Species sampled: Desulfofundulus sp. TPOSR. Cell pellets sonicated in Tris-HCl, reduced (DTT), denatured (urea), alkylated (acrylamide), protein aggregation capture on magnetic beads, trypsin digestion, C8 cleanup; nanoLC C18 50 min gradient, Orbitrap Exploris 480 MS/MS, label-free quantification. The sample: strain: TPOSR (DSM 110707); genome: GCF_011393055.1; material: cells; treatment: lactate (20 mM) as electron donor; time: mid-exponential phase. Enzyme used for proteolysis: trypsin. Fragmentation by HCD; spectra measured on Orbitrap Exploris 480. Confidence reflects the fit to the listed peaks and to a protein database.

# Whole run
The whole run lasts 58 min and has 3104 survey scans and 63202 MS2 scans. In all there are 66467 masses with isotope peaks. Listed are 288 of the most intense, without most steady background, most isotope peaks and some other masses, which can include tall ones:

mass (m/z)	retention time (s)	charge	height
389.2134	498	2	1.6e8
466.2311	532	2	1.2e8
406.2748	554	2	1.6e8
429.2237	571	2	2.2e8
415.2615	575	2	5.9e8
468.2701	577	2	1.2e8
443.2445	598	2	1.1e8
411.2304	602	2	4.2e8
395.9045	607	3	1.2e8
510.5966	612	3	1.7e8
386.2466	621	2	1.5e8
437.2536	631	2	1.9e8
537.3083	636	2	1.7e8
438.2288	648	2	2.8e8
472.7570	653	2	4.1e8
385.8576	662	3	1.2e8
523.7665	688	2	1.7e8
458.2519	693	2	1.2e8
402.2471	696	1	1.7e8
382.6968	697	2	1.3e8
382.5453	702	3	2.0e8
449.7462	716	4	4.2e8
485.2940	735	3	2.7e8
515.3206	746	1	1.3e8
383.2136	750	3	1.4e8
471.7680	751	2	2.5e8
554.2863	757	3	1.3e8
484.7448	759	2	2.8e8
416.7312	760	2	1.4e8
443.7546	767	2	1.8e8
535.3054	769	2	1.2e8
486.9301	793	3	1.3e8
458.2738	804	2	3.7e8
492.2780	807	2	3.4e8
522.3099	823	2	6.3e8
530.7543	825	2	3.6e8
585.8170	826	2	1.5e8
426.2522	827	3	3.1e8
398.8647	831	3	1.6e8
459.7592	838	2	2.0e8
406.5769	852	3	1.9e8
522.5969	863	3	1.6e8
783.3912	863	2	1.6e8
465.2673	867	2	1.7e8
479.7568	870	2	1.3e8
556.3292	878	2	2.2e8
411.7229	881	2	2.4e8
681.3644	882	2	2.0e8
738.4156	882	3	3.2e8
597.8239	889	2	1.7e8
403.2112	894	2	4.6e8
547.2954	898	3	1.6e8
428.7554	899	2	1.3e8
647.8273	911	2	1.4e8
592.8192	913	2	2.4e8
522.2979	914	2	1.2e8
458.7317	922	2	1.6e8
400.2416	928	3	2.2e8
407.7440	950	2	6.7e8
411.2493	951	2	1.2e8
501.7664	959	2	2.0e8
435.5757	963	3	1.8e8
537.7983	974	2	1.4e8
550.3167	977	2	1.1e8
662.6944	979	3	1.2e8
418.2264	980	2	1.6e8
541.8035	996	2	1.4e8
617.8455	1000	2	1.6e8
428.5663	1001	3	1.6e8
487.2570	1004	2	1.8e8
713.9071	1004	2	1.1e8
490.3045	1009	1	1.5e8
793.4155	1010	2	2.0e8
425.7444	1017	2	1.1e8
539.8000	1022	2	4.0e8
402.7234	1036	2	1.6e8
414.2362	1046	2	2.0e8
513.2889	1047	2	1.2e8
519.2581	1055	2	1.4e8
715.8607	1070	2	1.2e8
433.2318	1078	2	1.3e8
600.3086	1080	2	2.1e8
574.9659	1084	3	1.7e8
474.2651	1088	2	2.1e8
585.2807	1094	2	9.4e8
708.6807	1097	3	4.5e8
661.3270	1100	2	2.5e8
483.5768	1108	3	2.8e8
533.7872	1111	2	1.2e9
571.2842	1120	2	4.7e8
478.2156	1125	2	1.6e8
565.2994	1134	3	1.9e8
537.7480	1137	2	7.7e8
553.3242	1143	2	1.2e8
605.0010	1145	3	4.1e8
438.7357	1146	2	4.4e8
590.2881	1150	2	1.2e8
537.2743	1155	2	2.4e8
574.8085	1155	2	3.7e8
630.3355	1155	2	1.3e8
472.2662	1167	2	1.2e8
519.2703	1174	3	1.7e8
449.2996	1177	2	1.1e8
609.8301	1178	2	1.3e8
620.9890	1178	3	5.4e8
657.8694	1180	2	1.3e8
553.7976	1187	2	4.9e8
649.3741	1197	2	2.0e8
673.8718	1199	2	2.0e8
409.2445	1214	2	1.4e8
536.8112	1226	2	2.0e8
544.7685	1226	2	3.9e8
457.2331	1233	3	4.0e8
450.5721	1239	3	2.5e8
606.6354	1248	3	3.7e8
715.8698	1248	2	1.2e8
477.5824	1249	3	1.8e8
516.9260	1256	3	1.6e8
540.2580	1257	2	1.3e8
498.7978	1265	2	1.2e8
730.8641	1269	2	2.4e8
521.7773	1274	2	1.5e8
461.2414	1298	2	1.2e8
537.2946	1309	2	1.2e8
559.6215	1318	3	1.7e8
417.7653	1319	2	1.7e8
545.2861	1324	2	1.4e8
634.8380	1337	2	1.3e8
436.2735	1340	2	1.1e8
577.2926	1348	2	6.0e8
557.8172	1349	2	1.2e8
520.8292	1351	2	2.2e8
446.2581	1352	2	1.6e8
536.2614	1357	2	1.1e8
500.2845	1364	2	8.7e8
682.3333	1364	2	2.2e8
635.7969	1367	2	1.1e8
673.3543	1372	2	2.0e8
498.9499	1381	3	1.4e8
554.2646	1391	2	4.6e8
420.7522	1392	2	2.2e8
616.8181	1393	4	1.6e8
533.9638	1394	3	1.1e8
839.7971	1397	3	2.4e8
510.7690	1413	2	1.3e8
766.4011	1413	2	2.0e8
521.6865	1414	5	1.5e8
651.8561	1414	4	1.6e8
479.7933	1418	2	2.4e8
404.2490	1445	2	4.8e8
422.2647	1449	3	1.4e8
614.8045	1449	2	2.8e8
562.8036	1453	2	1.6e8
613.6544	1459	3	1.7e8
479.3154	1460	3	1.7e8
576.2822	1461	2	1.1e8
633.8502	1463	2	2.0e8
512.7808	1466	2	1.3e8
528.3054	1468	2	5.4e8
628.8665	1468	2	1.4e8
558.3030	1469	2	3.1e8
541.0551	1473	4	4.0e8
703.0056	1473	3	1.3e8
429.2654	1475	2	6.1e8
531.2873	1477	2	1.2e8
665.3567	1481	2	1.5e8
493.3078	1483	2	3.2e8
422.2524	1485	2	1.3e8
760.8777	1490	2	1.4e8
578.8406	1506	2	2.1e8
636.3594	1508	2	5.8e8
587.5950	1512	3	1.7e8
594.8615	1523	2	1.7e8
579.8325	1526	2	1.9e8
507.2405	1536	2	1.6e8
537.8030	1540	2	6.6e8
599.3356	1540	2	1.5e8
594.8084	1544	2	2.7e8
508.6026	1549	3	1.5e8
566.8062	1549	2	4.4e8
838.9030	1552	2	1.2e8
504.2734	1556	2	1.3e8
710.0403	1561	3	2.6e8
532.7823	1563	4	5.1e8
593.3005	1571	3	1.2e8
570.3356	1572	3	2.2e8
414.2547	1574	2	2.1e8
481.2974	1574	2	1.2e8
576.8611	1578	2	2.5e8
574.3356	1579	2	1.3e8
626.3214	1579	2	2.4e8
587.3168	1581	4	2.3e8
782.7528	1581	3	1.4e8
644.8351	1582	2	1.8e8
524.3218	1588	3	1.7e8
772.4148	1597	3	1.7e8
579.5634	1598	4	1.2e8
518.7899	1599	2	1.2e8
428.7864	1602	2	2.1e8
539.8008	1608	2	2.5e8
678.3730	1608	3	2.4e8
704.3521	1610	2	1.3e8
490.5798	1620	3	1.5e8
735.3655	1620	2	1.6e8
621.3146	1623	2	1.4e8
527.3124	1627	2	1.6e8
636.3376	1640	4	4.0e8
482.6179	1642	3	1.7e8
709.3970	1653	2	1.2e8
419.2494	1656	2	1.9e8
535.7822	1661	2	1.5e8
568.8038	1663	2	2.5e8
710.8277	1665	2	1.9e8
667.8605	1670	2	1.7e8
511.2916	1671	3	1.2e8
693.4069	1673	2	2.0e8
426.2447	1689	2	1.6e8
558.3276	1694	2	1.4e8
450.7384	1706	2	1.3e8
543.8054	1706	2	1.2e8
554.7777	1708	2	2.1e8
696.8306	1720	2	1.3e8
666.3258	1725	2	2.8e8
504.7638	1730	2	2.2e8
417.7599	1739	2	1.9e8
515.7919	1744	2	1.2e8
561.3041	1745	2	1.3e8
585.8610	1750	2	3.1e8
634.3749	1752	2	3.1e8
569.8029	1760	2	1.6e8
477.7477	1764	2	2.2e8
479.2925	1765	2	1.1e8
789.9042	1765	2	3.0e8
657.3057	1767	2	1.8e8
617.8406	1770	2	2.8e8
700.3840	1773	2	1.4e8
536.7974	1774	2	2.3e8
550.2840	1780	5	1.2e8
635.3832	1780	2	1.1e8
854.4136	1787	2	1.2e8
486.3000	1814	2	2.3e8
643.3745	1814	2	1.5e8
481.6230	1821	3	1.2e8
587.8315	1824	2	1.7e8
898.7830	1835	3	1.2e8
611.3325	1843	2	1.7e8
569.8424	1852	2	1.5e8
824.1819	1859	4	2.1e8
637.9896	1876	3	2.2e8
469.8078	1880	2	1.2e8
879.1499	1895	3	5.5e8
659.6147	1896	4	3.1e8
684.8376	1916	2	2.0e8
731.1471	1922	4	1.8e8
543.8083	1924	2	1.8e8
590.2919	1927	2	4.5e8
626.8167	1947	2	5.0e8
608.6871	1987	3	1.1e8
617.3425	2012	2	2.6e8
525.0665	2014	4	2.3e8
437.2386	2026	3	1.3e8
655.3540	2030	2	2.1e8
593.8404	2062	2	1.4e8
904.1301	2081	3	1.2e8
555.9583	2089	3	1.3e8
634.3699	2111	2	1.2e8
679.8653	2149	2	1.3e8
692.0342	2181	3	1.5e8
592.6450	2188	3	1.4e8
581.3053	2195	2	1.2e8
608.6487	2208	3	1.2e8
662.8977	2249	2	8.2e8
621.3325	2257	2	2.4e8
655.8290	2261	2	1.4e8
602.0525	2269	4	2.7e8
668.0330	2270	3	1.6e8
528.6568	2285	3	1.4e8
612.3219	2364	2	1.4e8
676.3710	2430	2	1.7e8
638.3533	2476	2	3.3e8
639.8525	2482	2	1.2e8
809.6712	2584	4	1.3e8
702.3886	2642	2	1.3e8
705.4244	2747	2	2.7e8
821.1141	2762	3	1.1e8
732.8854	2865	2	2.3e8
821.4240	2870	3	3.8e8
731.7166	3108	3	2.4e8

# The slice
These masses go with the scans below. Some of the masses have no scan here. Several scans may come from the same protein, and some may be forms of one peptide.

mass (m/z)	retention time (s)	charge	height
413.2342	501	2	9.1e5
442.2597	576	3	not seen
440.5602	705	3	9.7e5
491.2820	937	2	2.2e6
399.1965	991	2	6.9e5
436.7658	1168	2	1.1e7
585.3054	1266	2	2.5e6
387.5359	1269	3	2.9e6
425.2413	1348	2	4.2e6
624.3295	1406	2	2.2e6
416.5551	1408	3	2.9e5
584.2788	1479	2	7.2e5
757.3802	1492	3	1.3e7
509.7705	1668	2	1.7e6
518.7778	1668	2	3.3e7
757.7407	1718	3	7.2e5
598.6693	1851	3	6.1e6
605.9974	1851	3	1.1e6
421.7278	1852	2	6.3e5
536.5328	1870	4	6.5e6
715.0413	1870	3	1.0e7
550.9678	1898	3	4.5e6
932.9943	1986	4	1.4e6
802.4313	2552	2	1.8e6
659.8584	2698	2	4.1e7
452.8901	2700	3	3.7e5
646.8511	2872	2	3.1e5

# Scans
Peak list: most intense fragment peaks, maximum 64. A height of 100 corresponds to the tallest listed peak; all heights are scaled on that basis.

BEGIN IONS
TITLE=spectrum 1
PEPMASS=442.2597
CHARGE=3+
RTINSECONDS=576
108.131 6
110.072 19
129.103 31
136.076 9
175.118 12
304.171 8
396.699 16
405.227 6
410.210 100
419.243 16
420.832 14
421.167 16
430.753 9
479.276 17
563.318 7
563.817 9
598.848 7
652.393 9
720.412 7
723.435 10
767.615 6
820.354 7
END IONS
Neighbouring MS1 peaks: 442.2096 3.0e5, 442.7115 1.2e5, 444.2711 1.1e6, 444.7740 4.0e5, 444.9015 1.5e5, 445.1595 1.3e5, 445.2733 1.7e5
Ions assigned:
ion	m/z
y1 +R	175.118
y6	652.393
y7 +A	723.435
y8^2 +H	430.753
y9^2 +P	479.276
y11^2 +PA	563.318
y12^2 +A	598.848
int(PHAV)	405.227
imm. H	110.072
y11^2 13C	563.817
Likeliest peptide: KAPAPHAVAGHLR - confident, 99%

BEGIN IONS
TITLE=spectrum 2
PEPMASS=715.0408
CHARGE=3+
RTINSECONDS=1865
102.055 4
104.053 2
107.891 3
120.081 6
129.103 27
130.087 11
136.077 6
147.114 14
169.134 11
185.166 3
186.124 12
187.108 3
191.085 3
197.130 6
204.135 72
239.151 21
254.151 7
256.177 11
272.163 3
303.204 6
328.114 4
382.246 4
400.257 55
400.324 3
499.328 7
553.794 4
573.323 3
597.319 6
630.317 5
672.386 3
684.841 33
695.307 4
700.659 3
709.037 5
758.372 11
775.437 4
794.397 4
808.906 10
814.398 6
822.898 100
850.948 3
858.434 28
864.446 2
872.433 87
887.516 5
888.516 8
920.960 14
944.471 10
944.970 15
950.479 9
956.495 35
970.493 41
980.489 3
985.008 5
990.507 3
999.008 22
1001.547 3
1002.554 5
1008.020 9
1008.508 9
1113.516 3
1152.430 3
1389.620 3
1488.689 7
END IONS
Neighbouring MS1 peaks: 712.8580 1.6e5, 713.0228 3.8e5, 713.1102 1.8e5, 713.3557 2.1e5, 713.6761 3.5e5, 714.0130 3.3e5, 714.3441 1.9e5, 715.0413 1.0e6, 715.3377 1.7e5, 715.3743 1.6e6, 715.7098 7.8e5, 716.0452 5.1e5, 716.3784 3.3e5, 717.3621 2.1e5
Ions assigned:
ion	m/z
y1 +K	147.114
y2 +G	204.135
y3 +V	303.204
y4 +P	400.257
y5 +V	499.328
y7 +FE	775.437
y10^2 +RFD	597.319
y16^2	944.471
b2 +VR	256.177
b5 +PYG	573.323
b6 +V	672.386
b8 +YD	950.479
b9^2 +R	553.794
b11^2 +FD	684.841
b12^2 +F	758.372
b13^2 +E	822.898
b14^2 +V	872.433
b15^2 +P	920.960
b16^2 +V	970.493
b17^2 +G	999.008
y1-H2O	129.103
y1-NH3	130.087
y2-H2O	186.124
y2-NH3	187.108
y4-H2O	382.246
b2-NH3	239.151
prec-H2O^3	709.037
int(VP-CO)	169.134
int(VP)	197.130
int(PVG)	254.151
int(PYGVYD)	695.307
imm. E	102.055
imm. F	120.081
imm. Y	136.077
y16^2 13C	944.970
Likeliest peptide: VRPYGVYDRFDFEVPVGK - confident, 99%

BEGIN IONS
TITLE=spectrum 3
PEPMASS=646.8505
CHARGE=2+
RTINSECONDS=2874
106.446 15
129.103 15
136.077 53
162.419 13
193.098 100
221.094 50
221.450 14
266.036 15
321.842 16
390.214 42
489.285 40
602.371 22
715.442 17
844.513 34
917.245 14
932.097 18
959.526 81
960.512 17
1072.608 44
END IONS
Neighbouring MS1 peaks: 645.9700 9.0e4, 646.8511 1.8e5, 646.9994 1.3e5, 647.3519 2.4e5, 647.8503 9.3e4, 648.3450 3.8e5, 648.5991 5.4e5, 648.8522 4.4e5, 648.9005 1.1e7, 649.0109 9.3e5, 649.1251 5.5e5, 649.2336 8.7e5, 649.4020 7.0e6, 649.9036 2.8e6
Ions assigned:
ion	m/z
y3 +GWK	390.214
y4 +V	489.285
y5 +L	602.371
y8 +DEL	959.526
y9 +L	1072.608
b2 +GY	221.094
b9	960.512
y1-H2O	129.103
a2	193.098
imm. Y	136.077
Likeliest peptide: GYLDELLVGWK - confident, 99%

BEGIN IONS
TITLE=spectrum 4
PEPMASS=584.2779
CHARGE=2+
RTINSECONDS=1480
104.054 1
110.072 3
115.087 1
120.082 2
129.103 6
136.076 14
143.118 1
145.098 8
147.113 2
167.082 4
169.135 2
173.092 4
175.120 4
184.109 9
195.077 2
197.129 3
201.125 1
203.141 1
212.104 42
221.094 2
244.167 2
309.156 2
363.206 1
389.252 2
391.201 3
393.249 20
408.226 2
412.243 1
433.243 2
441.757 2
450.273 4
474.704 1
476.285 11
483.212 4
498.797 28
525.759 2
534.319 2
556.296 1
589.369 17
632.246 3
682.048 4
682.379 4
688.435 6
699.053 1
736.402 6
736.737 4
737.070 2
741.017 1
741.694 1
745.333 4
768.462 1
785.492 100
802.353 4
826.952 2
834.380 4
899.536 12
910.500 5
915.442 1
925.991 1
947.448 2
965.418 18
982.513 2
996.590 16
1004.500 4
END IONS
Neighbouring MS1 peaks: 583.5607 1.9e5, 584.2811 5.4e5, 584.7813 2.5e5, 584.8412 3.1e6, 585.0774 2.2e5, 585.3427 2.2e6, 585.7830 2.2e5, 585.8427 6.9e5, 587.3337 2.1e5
Ions assigned:
ion	m/z
y2 +LA	203.141
y7	834.380
y8 +I	947.448
y9 +G	1004.500
b2 +YG	221.094
b8	965.418
b8^2	483.212
b8-NH3^2	474.704
imm. M	104.054
imm. Y	136.076
Likeliest peptide: YGIMRNDDLA - fairly confident, 90%
Likely interfering peptide: TAPNPVLSTIR/2 at m/z 584.84, with b2 173.092, y1 175.120, y3 389.252, y4 476.285, y5 589.369, y6 688.435, y7 785.492, y8 899.536, y9 996.590

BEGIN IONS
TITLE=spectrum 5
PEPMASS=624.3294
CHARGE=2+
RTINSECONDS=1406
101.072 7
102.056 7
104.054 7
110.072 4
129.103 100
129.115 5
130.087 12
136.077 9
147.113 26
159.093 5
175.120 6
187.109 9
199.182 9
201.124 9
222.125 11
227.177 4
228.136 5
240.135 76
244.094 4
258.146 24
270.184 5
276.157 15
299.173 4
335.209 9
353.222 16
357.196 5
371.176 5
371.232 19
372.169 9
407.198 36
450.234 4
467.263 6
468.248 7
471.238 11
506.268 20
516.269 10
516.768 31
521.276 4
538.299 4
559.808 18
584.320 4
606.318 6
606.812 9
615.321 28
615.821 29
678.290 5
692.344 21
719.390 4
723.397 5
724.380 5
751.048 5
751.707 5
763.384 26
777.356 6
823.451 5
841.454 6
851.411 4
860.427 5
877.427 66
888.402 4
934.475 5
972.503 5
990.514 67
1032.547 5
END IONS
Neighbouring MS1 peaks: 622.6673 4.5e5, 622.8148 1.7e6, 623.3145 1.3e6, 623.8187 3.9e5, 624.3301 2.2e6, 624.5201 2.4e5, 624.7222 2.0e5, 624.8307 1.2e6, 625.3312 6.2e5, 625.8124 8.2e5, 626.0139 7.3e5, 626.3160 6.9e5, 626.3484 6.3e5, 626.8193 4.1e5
Ions assigned:
ion	m/z
y1 +K	147.113
y2 +E	276.157
y3 +M	407.198
y4 +V	506.268
y5 +W	692.344
y6 +A	763.384
y7 +N	877.427
y8 +I	990.514
y9^2 +K	559.808
b2 +EK	258.146
b3 +I	371.232
b7	841.454
b8 +M	972.503
y1-H2O	129.103
y1-NH3	130.087
b2-H2O	240.135
b3-H2O	353.222
b4-H2O	467.263
b4-NH3	468.248
b5-H2O	538.299
b6-H2O	724.380
b7-H2O	823.451
a1	102.056
prec-H2O^2	615.321
prec-NH3^2	615.821
int(IN)	228.136
int(INA)	299.173
int(AWV)	357.196
int(NAW)	372.169
int(NAWV)	471.238
imm. M	104.054
imm. W	159.093
Likeliest peptide: EKINAWVMEK - confident, 99%

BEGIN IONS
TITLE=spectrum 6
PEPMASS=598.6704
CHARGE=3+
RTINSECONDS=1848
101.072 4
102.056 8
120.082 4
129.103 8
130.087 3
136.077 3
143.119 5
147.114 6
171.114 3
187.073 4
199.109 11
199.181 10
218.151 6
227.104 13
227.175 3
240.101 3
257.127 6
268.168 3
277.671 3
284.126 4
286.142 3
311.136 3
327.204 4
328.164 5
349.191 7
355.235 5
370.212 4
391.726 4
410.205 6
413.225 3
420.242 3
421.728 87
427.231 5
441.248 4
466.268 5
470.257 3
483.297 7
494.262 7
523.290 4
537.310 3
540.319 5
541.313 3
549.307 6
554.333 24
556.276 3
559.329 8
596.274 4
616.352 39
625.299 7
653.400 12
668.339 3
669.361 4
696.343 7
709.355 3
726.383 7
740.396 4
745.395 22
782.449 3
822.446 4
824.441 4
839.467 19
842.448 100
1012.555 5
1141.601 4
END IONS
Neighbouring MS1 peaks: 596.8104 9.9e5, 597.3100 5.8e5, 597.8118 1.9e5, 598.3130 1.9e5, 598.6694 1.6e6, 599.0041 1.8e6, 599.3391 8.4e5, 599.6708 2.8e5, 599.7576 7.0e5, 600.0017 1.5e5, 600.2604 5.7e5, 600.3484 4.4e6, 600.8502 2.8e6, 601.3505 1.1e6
Ions assigned:
ion	m/z
y1 +K	147.114
y2 +A	218.151
y3 +M	349.191
y5 +PI	559.329
y6 +G	616.352
y7 +E	745.395
y8 +P	842.448
y8^2	421.728
y10 +GL	1012.555
y11 +E	1141.601
b2 +II	227.175
b3 +Q	355.235
b4 +Q	483.297
b5 +A	554.333
b6 +V	653.400
b7 +E	782.449
b8 +G	839.467
y1-H2O	129.103
y1-NH3	130.087
y8-H2O	824.441
b4-NH3	466.268
b5-NH3	537.310
b8-NH3	822.446
a2	199.181
int(AV-CO)	143.119
int(AV)	171.114
int(EG)	187.073
int(PE-CO)	199.109
int(PE)	227.104
int(QQ)	257.127
int(GLP)	268.168
int(PEG)	284.126
int(VEG)	286.142
int(QQA)	328.164
int(IQQ)	370.212
int(PIMA)	413.225
int(QQAV)	427.231
int(IQQA)	441.248
int(PEGPI)	494.262
imm. Q	101.072
imm. E	102.056
Likeliest peptide: IIQQAVEGLPEGPIMAK - confident, 99%

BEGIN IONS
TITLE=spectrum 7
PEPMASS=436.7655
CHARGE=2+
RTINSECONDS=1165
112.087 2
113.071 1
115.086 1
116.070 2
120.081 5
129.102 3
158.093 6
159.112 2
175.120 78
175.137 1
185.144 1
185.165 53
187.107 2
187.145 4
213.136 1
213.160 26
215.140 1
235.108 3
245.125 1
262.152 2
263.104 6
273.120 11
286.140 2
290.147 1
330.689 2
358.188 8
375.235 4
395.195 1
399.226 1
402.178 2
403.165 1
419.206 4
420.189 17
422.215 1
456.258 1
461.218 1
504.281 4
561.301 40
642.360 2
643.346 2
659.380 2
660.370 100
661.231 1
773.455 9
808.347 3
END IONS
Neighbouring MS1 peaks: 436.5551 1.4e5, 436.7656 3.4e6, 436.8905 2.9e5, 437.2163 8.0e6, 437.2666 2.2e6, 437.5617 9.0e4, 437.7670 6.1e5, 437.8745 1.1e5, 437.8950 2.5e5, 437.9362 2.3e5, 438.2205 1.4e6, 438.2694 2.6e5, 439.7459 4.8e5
Ions assigned:
ion	m/z
y1 +R	175.120
y2 +S	262.152
y3 +L	375.235
y4 +E	504.281
y5 +G	561.301
y6 +V	660.370
y6^2	330.689
y7 +I	773.455
b2 +VI	213.160
y1-NH3	158.093
y2-NH3	245.125
y6-H2O	642.360
y6-NH3	643.346
a2	185.165
int(VGE)	286.140
int(IVGE)	399.226
imm. R-NH3	112.087
Likeliest peptide: VIVGELSR - confident, 99%

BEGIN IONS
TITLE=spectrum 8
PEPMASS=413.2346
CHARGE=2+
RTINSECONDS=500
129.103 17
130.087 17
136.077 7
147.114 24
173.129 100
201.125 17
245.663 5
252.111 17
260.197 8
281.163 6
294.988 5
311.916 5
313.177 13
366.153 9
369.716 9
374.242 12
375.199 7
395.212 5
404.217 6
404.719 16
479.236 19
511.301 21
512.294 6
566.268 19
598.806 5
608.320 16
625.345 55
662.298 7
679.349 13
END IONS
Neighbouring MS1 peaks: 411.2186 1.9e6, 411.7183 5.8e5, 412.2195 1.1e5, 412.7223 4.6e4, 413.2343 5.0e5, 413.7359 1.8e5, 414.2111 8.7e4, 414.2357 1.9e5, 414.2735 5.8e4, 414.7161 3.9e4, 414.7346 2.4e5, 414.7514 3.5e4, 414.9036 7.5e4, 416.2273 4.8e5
Ions assigned:
ion	m/z
y1 +K	147.114
y2 +I	260.197
y3 +N	374.242
y4 +H	511.301
y5 +N	625.345
y5^2	313.177
y6^2 +L	369.716
b2 +SL	201.125
b5 +NHN	566.268
b6 +I	679.349
y1-H2O	129.103
y1-NH3	130.087
y5-NH3	608.320
a2	173.129
prec-NH3^2	404.719
int(NH)	252.111
int(NHN)	366.153
int(LNHN)	479.236
Likeliest peptide: SLNHNIK - confident, 99%

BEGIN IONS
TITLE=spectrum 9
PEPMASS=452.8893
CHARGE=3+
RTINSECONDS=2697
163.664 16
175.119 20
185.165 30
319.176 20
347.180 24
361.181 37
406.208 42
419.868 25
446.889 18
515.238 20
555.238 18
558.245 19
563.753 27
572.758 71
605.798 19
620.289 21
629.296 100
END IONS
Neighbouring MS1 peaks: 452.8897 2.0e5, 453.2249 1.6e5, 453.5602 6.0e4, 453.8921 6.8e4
Ions assigned:
ion	m/z
y1 +R	175.119
y3 +GS	319.176
y4 +S	406.208
y9^2	515.238
y10^2 +D	572.758
y11^2 +L	629.296
y11^3	419.868
y10-H2O^2	563.753
y11-H2O^2	620.289
a2	185.165
prec-H2O^3	446.889
Likeliest peptide: VLDLLEMVSGSR with a calcium ion in place of two protons (+37.947 Da); the site is not settled - fairly confident, 90%

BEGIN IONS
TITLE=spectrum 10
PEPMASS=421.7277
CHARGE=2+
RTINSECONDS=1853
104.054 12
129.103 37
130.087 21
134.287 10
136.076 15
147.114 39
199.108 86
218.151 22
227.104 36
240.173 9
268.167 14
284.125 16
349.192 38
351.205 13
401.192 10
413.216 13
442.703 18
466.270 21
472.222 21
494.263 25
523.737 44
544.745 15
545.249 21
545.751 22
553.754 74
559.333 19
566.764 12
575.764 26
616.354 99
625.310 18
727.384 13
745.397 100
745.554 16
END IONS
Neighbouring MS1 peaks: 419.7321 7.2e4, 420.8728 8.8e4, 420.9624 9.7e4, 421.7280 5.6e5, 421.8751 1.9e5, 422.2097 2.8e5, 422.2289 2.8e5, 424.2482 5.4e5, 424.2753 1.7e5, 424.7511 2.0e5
Against scan 6, this peptide measures about 951.55 Da lighter. The two peak together, so the shorter may have broken off the longer in the ion source. Shared peaks include that scan's y1, y2, y3, y5, y6 and y7.
Ions assigned:
ion	m/z
y1 +K	147.114
y2 +A	218.151
y3 +M	349.192
y5 +PI	559.333
y6 +G	616.354
y7 +E	745.397
b2 +PE	227.104
b3 +G	284.125
b5 +PI	494.263
b6 +M	625.310
y1-H2O	129.103
y1-NH3	130.087
y7-H2O	727.384
a2	199.108
a5	466.270
prec-NH3^2	413.216
int(GPI)	268.167
imm. M	104.054
Likeliest peptide: PEGPIMAK - confident, 99%

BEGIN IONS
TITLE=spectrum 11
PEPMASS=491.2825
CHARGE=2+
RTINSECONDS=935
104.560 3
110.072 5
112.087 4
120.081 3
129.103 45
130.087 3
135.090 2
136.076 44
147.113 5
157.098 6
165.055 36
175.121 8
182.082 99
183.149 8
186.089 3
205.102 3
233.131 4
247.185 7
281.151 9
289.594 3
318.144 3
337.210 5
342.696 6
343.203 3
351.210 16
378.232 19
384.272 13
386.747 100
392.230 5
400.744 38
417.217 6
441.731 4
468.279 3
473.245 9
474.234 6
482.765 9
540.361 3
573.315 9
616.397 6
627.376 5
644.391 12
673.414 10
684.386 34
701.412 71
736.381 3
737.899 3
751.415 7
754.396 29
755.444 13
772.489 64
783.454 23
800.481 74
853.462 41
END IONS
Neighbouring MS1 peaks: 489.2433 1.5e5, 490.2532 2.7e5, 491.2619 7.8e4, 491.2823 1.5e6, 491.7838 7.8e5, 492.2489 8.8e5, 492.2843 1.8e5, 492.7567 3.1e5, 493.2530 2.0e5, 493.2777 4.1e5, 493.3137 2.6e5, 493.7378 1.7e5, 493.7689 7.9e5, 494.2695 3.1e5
Ions assigned:
ion	m/z
y1 +Y	182.082
y2 +V	281.151
y6	754.396
y7 +V	853.462
b3 +KVR	384.272
b5 +PY	644.391
b6 +G	701.412
b6^2	351.210
b7 +V	800.481
b7^2	400.744
b6-NH3	684.386
b6-NH3^2	342.696
b7-NH3	783.454
b7-NH3^2	392.230
a5	616.397
a6	673.414
a7	772.489
prec-NH3^2	482.765
int(GV-CO)	129.103
int(GV)	157.098
int(PYG)	318.144
int(PYGV)	417.217
imm. R-NH3	112.087
imm. Y	136.076
Likeliest peptide: KVRPYGVY - confident, 99%

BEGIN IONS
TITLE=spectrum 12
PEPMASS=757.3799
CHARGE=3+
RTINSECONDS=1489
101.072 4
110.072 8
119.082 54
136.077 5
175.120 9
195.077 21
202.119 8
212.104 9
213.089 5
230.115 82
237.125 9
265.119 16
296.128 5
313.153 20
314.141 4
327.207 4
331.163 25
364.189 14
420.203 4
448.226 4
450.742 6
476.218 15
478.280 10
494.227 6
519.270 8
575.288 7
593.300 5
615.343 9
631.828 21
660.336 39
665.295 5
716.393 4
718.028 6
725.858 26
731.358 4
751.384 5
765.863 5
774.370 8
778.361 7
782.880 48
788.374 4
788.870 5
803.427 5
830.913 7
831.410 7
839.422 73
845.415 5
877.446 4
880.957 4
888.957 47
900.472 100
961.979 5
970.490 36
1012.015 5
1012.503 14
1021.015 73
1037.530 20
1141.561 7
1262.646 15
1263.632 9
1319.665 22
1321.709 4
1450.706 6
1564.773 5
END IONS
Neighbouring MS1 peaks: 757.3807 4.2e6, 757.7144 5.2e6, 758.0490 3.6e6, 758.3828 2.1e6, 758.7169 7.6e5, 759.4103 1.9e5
Ions assigned:
ion	m/z
y1 +R	175.120
y4 +GVF	478.280
y5 +H	615.343
y6 +T	716.393
y7 +S	803.427
y8 +P	900.472
y8^2	450.742
y9 +H	1037.530
y9^2	519.270
y11 +PQ	1262.646
y11^2	631.828
y12 +G	1319.665
y12^2	660.336
y13 +M	1450.706
y13^2	725.858
y14^2 +N	782.880
y15^2 +L	839.422
y16^2 +V	888.957
y17^2 +Y	970.490
y18^2 +T	1021.015
b2 +TQ	230.115
b3 +T	331.163
b4 +Y	494.227
b5 +V	593.300
y14-NH3^2	774.370
y15-NH3^2	830.913
y17-NH3^2	961.979
y18-H2O^2	1012.015
y18-NH3^2	1012.503
b2-H2O	212.104
b2-NH3	213.089
b3-H2O	313.153
b4-H2O	476.218
b5-H2O	575.288
a2	202.119
prec-H2O^3	751.384
int(TY-CO)	237.125
int(TY)	265.119
int(VLN)	327.207
int(TYV)	364.189
int(GPQH)	420.203
imm. Q	101.072
imm. H	110.072
imm. Y	136.077
y15-NH3^2 13C	831.410
Likeliest peptide: TQTYVLNMGPQHPSTHGVFR - confident, 99%

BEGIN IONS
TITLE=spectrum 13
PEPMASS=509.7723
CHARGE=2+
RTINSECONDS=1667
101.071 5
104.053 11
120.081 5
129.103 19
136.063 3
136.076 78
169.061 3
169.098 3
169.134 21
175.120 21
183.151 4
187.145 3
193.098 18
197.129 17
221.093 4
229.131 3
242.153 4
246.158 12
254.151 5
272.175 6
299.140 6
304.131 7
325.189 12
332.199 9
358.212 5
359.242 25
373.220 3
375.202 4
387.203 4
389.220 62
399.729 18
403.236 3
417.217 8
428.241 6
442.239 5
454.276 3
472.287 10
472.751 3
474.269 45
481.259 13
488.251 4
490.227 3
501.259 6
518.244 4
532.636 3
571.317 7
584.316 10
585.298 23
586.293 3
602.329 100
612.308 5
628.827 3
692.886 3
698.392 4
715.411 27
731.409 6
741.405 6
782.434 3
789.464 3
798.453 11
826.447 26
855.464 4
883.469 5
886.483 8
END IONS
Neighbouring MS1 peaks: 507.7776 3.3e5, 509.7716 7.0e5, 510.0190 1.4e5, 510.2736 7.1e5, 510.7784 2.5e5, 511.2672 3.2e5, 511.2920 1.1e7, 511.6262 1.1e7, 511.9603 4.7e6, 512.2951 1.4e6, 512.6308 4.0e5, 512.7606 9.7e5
Ions assigned:
ion	m/z
y1 +R	175.120
y2 +A	246.158
y3 +L	359.242
y4 +D	474.269
y5 +Q	602.329
y6 +L	715.411
y6^2	358.212
y7 +T[-18.0106]	798.453
y7^2	399.729
y8^2 +Y	481.259
b2 +GY	221.093
b3 +T[-18.0106]	304.131
b4 +L	417.217
y2-NH3	229.131
y5-H2O	584.316
y5-NH3	585.298
y6-NH3	698.392
y8-NH3^2	472.751
a2	193.098
a4	389.220
prec-NH3^2	501.259
int(T[-18.0106]L-CO)	169.134
int(T[-18.0106]L)	197.129
int(LQ)	242.153
int(T[-18.0106]LQ)	325.189
int(YT[-18.0106]LQ)	488.251
imm. Q	101.071
imm. Y	136.076
Likeliest peptide: GYT[-18.0106]LQDLAR - fairly confident, 90%

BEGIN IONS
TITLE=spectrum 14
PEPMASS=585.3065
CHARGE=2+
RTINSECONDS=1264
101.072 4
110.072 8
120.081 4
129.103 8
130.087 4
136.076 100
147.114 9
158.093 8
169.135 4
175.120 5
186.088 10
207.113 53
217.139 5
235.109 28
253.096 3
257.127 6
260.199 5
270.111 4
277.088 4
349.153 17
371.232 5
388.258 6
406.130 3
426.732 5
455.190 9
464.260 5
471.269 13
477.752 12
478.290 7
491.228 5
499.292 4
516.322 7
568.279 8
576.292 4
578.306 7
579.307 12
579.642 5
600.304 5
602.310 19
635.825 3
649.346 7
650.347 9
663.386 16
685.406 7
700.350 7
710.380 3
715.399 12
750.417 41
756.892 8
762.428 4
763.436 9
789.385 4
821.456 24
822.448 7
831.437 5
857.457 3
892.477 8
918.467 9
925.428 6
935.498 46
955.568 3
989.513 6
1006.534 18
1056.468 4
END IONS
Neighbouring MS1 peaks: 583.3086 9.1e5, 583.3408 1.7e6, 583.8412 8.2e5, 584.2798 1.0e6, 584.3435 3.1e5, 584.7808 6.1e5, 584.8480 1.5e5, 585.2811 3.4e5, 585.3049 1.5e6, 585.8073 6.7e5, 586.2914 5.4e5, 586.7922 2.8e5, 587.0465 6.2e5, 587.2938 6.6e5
Ions assigned:
ion	m/z
y1 +K	147.114
y2 +L	260.199
y3 +Q	388.258
y4 +Q	516.322
y5 +F	663.386
y6 +S	750.417
y7 +A	821.456
y8 +N	935.498
y9 +A	1006.534
b2 +YA	235.109
b3 +N	349.153
y1-H2O	129.103
y1-NH3	130.087
y3-NH3	371.232
y4-NH3	499.292
y8-NH3	918.467
y9-NH3	989.513
a2	207.113
int(AN-CO)	158.093
int(AN)	186.088
int(QQ)	257.127
int(SFQQ)	491.228
imm. Q	101.072
imm. F	120.081
imm. Y	136.076
Likeliest peptide: YANASFQQLK - confident, 99%

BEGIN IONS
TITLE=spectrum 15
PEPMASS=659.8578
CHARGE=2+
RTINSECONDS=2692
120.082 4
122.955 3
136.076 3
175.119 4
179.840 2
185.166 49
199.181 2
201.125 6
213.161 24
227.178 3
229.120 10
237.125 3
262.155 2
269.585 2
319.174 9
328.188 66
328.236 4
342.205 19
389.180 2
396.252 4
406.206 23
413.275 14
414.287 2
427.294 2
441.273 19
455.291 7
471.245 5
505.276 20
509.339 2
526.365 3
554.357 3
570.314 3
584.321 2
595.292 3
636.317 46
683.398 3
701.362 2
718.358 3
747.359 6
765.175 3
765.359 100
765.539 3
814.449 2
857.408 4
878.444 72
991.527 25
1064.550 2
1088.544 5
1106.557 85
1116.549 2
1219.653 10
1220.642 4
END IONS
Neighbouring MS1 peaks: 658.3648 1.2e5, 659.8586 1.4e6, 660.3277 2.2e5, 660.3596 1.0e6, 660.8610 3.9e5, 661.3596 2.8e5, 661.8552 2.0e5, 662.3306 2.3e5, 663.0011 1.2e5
Compared with scan 9, the neutral mass is about 37.95 Da lighter. Recurring here: that scan's y1, y3 and y4.
Ions assigned:
ion	m/z
y1 +R	175.119
y2 +S	262.155
y3 +G	319.174
y4 +S	406.206
y5 +V	505.276
y6 +M	636.317
y7 +E	765.359
y8 +L	878.444
y9 +L	991.527
y10 +D	1106.557
b2 +VL	213.161
b3 +D	328.188
b4 +L	441.273
b5 +L	554.357
b6 +E	683.398
b7 +M	814.449
y4-NH3	389.180
y10-H2O	1088.544
a2	185.166
a4	413.275
a5	526.365
int(LL-CO)	199.181
int(LD-CO)	201.125
int(LL)	227.178
int(LD)	229.120
int(LDL)	342.205
int(LDLL)	455.291
int(DLLE)	471.245
Likeliest peptide: VLDLLEMVSGSR - confident, 99%

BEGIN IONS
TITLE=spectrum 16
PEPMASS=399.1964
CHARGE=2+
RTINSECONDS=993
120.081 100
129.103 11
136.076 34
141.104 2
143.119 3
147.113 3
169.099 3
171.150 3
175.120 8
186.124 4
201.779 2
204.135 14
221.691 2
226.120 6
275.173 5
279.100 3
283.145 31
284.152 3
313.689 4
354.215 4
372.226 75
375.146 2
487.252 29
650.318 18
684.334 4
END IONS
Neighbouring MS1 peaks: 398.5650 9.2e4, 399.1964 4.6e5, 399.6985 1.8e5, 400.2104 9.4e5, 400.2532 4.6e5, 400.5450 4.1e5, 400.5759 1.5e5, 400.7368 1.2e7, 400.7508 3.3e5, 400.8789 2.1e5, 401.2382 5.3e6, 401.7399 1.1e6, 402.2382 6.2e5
Ions assigned:
ion	m/z
y1 +K	147.113
y2 +G	204.135
y3 +A	275.173
y4 +P	372.226
y5 +D	487.252
y6 +Y	650.318
y1-H2O	129.103
y2-H2O	186.124
y4-H2O	354.215
a2	283.145
int(PA-CO)	141.104
int(PA)	169.099
int(PAG)	226.120
int(YD)	279.100
imm. F	120.081
imm. Y	136.076
Likeliest peptide: FYDPAGK - confident, 99%

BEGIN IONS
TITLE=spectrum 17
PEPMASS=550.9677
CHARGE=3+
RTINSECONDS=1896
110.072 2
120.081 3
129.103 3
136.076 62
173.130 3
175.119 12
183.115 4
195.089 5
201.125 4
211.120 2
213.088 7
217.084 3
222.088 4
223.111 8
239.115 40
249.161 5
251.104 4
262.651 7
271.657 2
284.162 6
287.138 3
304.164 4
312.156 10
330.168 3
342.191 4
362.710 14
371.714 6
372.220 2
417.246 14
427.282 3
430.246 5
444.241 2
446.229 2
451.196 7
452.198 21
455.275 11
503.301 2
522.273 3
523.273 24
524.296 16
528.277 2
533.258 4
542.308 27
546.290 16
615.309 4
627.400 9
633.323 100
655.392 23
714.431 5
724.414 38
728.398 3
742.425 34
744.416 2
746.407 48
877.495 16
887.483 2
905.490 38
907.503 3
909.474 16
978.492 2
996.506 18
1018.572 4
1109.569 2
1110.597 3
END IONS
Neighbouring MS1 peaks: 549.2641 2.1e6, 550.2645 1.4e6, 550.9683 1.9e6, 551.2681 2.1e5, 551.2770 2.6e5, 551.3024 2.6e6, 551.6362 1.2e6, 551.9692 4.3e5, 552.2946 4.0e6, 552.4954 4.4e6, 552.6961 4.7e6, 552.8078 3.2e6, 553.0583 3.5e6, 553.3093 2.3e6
Ions assigned:
ion	m/z
y1 +R	175.119
y2 +E	304.164
y3 +I	417.246
y4 +E	546.290
y5 +S	633.323
y6 +L	746.407
y7 +Y	909.474
y8 +S	996.506
b3 +RAN	342.191
b4 +L	455.275
b5 +S	542.308
b5^2	271.657
b6 +L	655.392
b7 +S	742.425
b7^2	371.714
b8 +Y	905.490
b9 +L	1018.572
y2-NH3	287.138
y4-H2O	528.277
y5-H2O	615.309
y6-H2O	728.398
y7-H2O^2	446.229
y8-H2O	978.492
b2-NH3	211.120
b5-H2O	524.296
b5-H2O^2	262.651
b7-H2O	724.414
b7-H2O^2	362.710
b8-H2O	887.483
b8-H2O^2	444.241
a4	427.282
a6	627.400
a7	714.431
a8	877.495
int(LS-CO)	173.130
int(LS-H2O)	183.115
int(LS)	201.125
int(SE)	217.084
int(SY-CO)	223.111
int(SY)	251.104
int(LSE-H2O)	312.156
int(LSE)	330.168
imm. Y	136.076
Likeliest peptide: RANLSLSYLSEIER - confident, 99%

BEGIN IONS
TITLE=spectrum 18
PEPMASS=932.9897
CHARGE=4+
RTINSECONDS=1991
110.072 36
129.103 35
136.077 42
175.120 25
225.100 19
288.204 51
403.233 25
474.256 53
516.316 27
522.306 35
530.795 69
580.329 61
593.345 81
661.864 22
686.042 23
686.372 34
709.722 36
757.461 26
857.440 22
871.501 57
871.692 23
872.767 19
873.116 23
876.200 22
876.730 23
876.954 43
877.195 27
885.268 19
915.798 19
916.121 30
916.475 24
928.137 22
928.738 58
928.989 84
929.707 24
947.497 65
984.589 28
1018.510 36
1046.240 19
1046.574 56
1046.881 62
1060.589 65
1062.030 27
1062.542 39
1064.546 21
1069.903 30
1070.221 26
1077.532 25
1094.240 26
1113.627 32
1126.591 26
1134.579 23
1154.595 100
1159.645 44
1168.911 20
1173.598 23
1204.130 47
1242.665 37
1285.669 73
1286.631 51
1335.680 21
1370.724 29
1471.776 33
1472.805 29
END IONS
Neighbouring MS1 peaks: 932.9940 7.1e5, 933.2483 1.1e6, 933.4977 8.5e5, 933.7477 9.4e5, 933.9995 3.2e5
Ions assigned: -
Likeliest peptide: no confident match

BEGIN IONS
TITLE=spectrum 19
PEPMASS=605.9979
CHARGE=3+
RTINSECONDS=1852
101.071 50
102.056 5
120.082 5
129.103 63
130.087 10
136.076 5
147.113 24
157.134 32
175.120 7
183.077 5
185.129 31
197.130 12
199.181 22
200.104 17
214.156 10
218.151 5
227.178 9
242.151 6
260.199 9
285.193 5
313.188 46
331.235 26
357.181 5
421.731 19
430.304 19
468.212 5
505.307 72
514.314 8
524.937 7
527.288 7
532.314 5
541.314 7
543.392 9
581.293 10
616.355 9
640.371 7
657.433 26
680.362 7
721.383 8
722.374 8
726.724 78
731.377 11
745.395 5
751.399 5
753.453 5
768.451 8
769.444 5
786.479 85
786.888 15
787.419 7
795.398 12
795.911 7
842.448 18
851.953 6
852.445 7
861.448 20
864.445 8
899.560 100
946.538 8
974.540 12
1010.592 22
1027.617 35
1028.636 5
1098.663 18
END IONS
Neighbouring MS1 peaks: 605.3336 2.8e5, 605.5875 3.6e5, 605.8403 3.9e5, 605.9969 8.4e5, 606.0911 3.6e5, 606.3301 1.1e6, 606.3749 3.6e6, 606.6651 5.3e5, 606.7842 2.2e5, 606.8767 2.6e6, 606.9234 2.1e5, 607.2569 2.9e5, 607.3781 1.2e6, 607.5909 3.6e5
Relative to scan 6, the neutral mass is about 21.98 Da heavier. Shared peaks include that scan's b2, y1, y2, y6, y7, y8 and y8^2. Moved by the same mass: scan 6's b8 to 861.448.
Ions assigned:
ion	m/z
y1 +K	147.113
y2 +A	218.151
y6	616.355
y7 +E	745.395
y8 +P	842.448
y8^2	421.731
y14^2	731.377
y15^2 +Q	795.398
y16^2 +I	851.953
b2 +II	227.178
b8	861.448
b9 +L	974.540
y1-H2O	129.103
y1-NH3	130.087
y14-H2O^2	722.374
y15-NH3^2	786.888
a2	199.181
a9	946.538
imm. Q	101.071
imm. E	102.056
Likeliest peptide: IIQQAVEGLPEGPIMAK with a sodium ion in place of a proton (+21.982 Da) (unlocalised) - fairly confident, 90%

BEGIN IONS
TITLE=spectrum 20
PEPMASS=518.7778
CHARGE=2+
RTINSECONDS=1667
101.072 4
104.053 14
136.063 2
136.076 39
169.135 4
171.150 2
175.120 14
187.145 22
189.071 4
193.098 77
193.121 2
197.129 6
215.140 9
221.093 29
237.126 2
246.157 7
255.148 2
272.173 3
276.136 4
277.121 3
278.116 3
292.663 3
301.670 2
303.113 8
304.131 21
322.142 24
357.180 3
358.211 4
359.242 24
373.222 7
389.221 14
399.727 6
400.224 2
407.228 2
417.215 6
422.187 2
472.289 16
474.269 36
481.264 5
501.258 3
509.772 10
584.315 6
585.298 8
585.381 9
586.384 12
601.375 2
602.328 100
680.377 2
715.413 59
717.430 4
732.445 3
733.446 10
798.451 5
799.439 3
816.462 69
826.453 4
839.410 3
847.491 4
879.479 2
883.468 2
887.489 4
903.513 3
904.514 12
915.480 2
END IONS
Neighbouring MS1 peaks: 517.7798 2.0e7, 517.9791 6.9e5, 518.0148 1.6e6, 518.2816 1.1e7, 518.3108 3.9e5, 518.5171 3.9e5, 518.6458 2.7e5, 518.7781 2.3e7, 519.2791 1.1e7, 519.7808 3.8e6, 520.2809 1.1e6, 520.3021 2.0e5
Compared with scan 13, this peptide measures about 18.01 Da heavier. Shared peaks include that scan's b2, y1, y2, y3, y4, y5, y6 and y6^2. Moved by the same mass: scan 13's b3 to 322.142, y7 to 816.462.
Ions assigned:
ion	m/z
y1 +R	175.120
y2 +A	246.157
y3 +L	359.242
y4 +D	474.269
y5 +Q	602.328
y5^2	301.670
y6 +L	715.413
y6^2	358.211
y7 +T	816.462
b2 +GY	221.093
b3 +T	322.142
y5-H2O	584.315
y5-NH3	585.298
y5-H2O^2	292.663
y7-H2O	798.451
y7-NH3	799.439
y7-H2O^2	399.727
y7-NH3^2	400.224
y8-H2O^2	481.264
b3-H2O	304.131
b4-H2O	417.215
a2	193.098
prec-H2O^2	509.772
int(TL-CO)	187.145
int(TL-H2O)	197.129
int(TL)	215.140
int(LQD)	357.180
imm. Q	101.072
imm. Y	136.076
Likeliest peptide: GYTLQDLAR - confident, 99%
Likely interfering peptide: MGNFLVTPR/2 at m/z 517.78, with b2 189.071, y2 272.173, b3 303.113, y3 373.222, y4 472.289, y6 732.445, y8 903.513

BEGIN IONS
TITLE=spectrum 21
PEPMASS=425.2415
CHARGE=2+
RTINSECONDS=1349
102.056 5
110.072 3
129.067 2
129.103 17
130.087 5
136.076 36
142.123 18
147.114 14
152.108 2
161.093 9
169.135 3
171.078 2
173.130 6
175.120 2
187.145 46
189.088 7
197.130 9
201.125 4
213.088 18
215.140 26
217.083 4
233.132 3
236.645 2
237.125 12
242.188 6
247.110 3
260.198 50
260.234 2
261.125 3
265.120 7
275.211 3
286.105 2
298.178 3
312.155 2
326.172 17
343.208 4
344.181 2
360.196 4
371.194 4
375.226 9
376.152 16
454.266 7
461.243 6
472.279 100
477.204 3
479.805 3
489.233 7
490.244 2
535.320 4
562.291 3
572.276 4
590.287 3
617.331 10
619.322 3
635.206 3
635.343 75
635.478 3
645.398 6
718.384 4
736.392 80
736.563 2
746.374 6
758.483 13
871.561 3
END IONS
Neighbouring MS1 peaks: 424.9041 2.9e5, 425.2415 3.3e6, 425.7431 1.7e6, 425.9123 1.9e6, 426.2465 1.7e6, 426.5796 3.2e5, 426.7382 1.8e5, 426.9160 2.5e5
Ions assigned:
ion	m/z
y1 +K	147.114
y2 +L	260.198
y3 +D	375.226
y4 +P	472.279
y4^2	236.645
y5 +Y	635.343
y6 +T	736.392
b2 +IT	215.140
b5 +YPD	590.287
y1-H2O	129.103
y1-NH3	130.087
y2-H2O	242.188
y4-H2O	454.266
y5-H2O	617.331
y6-H2O	718.384
b2-H2O	197.130
b3-H2O	360.196
b5-H2O	572.276
a2	187.145
a5	562.291
int(PD)	213.088
int(YP-CO)	233.132
int(TY-CO)	237.125
int(TY-H2O)	247.110
int(YP)	261.125
int(TY)	265.120
int(PDL)	326.172
int(YPD)	376.152
int(TYPD)	477.204
imm. Y	136.076
Likeliest peptide: ITYPDLK - confident, 99%

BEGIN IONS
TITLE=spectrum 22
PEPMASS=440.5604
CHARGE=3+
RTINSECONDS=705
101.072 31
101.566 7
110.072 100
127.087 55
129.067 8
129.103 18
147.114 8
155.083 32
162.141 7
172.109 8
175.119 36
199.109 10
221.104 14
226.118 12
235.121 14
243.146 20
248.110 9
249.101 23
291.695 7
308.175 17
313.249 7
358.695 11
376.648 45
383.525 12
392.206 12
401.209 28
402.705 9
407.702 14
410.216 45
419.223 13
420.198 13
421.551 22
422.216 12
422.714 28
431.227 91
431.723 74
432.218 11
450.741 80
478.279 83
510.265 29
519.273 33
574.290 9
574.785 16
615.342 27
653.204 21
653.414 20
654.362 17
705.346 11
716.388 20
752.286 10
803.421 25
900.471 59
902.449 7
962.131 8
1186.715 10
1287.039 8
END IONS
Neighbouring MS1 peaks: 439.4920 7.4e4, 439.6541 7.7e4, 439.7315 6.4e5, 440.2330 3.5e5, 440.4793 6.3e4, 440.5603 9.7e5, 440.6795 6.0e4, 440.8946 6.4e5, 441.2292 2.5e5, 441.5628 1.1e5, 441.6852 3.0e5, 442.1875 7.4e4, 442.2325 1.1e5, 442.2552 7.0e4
Relative to scan 12, the neutral mass is about 950.46 Da lighter. Recurring here: that scan's y1, y4, y5, y6, y7, y8, y8^2 and y9^2.
Ions assigned:
ion	m/z
y1 +R	175.119
y4 +GVF	478.279
y5 +H	615.342
y5^2	308.175
y6 +T	716.388
y6^2	358.695
y7 +S	803.421
y8 +P	900.471
y8^2	450.741
y9^2 +H	519.273
y11^3 +PQ	421.551
b2 +GP	155.083
b4 +QH	420.198
b7 +PST	705.346
y9-H2O^2	510.265
y10-H2O^2	574.290
y10-NH3^2	574.785
a2	127.087
a4	392.206
int(PQ)	226.118
int(HP)	235.121
imm. Q	101.072
imm. H	110.072
Likeliest peptide: GPQHPSTHGVFR - confident, 99%

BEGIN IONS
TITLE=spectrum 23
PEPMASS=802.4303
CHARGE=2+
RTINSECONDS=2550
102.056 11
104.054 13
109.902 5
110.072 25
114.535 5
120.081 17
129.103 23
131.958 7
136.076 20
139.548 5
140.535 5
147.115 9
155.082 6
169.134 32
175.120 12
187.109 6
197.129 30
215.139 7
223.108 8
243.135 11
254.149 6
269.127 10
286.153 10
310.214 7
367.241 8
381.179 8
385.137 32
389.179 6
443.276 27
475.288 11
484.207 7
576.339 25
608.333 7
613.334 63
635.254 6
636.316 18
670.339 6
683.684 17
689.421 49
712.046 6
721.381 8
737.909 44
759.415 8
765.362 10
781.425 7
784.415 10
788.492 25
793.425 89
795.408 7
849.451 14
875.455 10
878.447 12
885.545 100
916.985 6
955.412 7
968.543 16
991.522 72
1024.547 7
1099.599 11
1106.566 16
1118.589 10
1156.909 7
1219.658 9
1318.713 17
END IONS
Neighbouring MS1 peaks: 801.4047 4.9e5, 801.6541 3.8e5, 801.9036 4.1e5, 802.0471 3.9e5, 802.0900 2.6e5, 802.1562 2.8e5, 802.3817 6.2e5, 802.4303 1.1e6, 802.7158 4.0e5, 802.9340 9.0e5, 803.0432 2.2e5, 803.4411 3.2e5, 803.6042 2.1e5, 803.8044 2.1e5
Relative to scan 15, this peptide measures about 285.14 Da heavier. Shared peaks include scan 15's y1, y6, y7, y8, y9 and y10. Shifted by that mass: scan 15's b3 to 613.334 (b5 here), b6 to 968.543 (b8 here), b7 to 1099.599 (b9 here).
Ions assigned:
ion	m/z
y1 +R	175.120
y6	636.316
y7 +E	765.362
y8 +L	878.447
y9 +L	991.522
y10 +D	1106.566
y11 +L	1219.658
y12 +V	1318.713
y13^2 +R	737.909
b2 +ER	286.153
b5 +VLD	613.334
b8 +LLE	968.543
b9 +M	1099.599
y4-NH3	389.179
b2-NH3	269.127
a1	102.056
prec-H2O^2	793.425
imm. M	104.054
Likeliest peptide: ERVLDLLEMVSGSR - confident, 99%

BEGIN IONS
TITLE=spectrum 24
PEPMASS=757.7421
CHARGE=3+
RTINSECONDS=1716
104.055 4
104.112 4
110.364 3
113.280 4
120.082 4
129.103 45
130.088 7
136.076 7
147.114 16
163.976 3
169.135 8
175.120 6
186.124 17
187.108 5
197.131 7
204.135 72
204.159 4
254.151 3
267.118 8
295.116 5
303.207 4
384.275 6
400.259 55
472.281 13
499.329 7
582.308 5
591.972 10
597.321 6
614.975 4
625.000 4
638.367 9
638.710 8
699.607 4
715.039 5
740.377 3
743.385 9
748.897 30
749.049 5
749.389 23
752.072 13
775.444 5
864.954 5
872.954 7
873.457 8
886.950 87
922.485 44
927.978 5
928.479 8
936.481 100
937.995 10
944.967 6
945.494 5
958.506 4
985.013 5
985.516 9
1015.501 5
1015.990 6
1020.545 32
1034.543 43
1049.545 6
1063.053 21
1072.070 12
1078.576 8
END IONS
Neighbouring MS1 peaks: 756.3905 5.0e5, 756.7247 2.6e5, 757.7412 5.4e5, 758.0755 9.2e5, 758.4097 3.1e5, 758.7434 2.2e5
Compared with scan 2, this peptide measures about 128.10 Da heavier. Recurring here: scan 2's y1, y2, y3, y4, y5, y7 and y10^2. Moved by the same mass, divided by the ion's charge: scan 2's b2 to 384.275 (b3 here), b8 to 1078.576 (b9 here), b11^2 to 748.897 (b12^2 here), b13^2 to 886.950 (b14^2 here), b14^2 to 936.481 (b15^2 here).
Ions assigned:
ion	m/z
y1 +K	147.114
y2 +G	204.135
y3 +V	303.207
y4 +P	400.259
y5 +V	499.329
y7 +FE	775.444
y10^2 +RFD	597.321
y18^2	1072.070
y18^3	715.039
b3 +KVR	384.275
b9	1078.576
b12^2 +RFD	748.897
b14^2 +FE	886.950
b15^2 +V	936.481
b16^2 +P	985.013
b17^2 +V	1034.543
b18^2 +G	1063.053
y1-H2O	129.103
y1-NH3	130.088
y2-H2O	186.124
y2-NH3	187.108
y8-NH3	873.457
b12-NH3^2	740.377
b15-NH3^2	927.978
prec-NH3^3	752.072
int(VP-CO)	169.135
int(VP)	197.131
int(PVG)	254.151
imm. F	120.082
imm. Y	136.076
b15-NH3^2 13C	928.479
b16^2 13C	985.516
Likeliest peptide: KVRPYGVYDRFDFEVPVGK - confident, 99%

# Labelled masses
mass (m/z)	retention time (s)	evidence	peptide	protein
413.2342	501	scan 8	SLNHNIK	TIGR02677 family protein (A0A1M6IP85)
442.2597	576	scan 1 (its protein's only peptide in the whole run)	KAPAPHAVAGHLR	Uncharacterized protein (A0A1M6L3D3) (rests on one peptide)
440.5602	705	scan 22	GPQHPSTHGVFR	nuoD
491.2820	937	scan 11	KVRPYGVY	nuoD
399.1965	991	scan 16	FYDPAGK	Glyoxylase, beta-lactamase superfamily II (A0A1M6MG75)
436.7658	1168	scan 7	VIVGELSR	nuoD
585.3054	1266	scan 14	YANASFQQLK	TIGR02677 family protein (A0A1M6IP85)
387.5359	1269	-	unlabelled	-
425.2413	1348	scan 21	ITYPDLK	Glyoxylase, beta-lactamase superfamily II (A0A1M6MG75)
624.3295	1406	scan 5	EKINAWVMEK	TIGR02677 family protein (A0A1M6IP85)
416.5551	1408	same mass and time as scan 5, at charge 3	EKINAWVMEK	TIGR02677 family protein (A0A1M6IP85)
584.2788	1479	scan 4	YGIMRNDDLA	Transcription attenuation protein MtrB (A0A1M6K702)
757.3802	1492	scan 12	TQTYVLNMGPQHPSTHGVFR	nuoD
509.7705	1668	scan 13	GYT[-18.0106]LQDLAR	Helix-turn-helix domain-containing protein (A0A6N7IRN4)
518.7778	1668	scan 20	GYTLQDLAR	Helix-turn-helix domain-containing protein (A0A6N7IRN4)
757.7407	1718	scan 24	KVRPYGVYDRFDFEVPVGK	nuoD
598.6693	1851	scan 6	IIQQAVEGLPEGPIMAK	nuoD
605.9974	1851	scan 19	IIQQAVEGLPEGPIMAK and a sodium ion in place of a proton (+21.982 Da), position not fixed by the fragments	nuoD
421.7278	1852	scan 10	PEGPIMAK	nuoD
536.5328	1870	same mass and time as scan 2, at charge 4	VRPYGVYDRFDFEVPVGK	nuoD
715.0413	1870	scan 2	VRPYGVYDRFDFEVPVGK	nuoD
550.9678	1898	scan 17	RANLSLSYLSEIER	Helix-turn-helix domain-containing protein (A0A6N7IRN4)
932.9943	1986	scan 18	unlabelled	-
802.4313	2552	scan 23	ERVLDLLEMVSGSR	nuoD
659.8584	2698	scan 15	VLDLLEMVSGSR	nuoD
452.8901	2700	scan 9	VLDLLEMVSGSR plus a calcium ion in place of two protons (+37.947 Da), site not determined	nuoD
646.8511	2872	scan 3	GYLDELLVGWK	nuoD

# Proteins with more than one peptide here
- Scans 2, 3, 6, 7, 9, 10, 11, 12, 15, 19, 22, 23 and 24: 11 peptides of NADH-quinone oxidoreductase subunit D (nuoD, A0A1M6KVT4, Desulfofundulus thermosubterraneus). These scans cover residues 3-22, 98-105, 134-147, 230-248, 269-285 and 334-344 of its 364 residues.
- Scans 5, 8 and 14: 3 peptides of TIGR02677 family protein (SAMN02745219_02385, A0A1M6IP85, Desulfofundulus thermosubterraneus). These scans cover residues 173-179, 292-301 and 401-410 of its 474 residues.
- Scans 13, 17 and 20: 2 peptides of Helix-turn-helix domain-containing protein (GFC01_07655, A0A6N7IRN4, Desulfofundulus thermobenzoicus). These scans cover residues 16-38 of its 258 residues.
- Scans 16 and 21: 2 peptides of Glyoxylase, beta-lactamase superfamily II (SAMN02745219_03428, A0A1M6MG75, Desulfofundulus thermosubterraneus). These scans cover residues 170-176 and 273-279 of its 316 residues.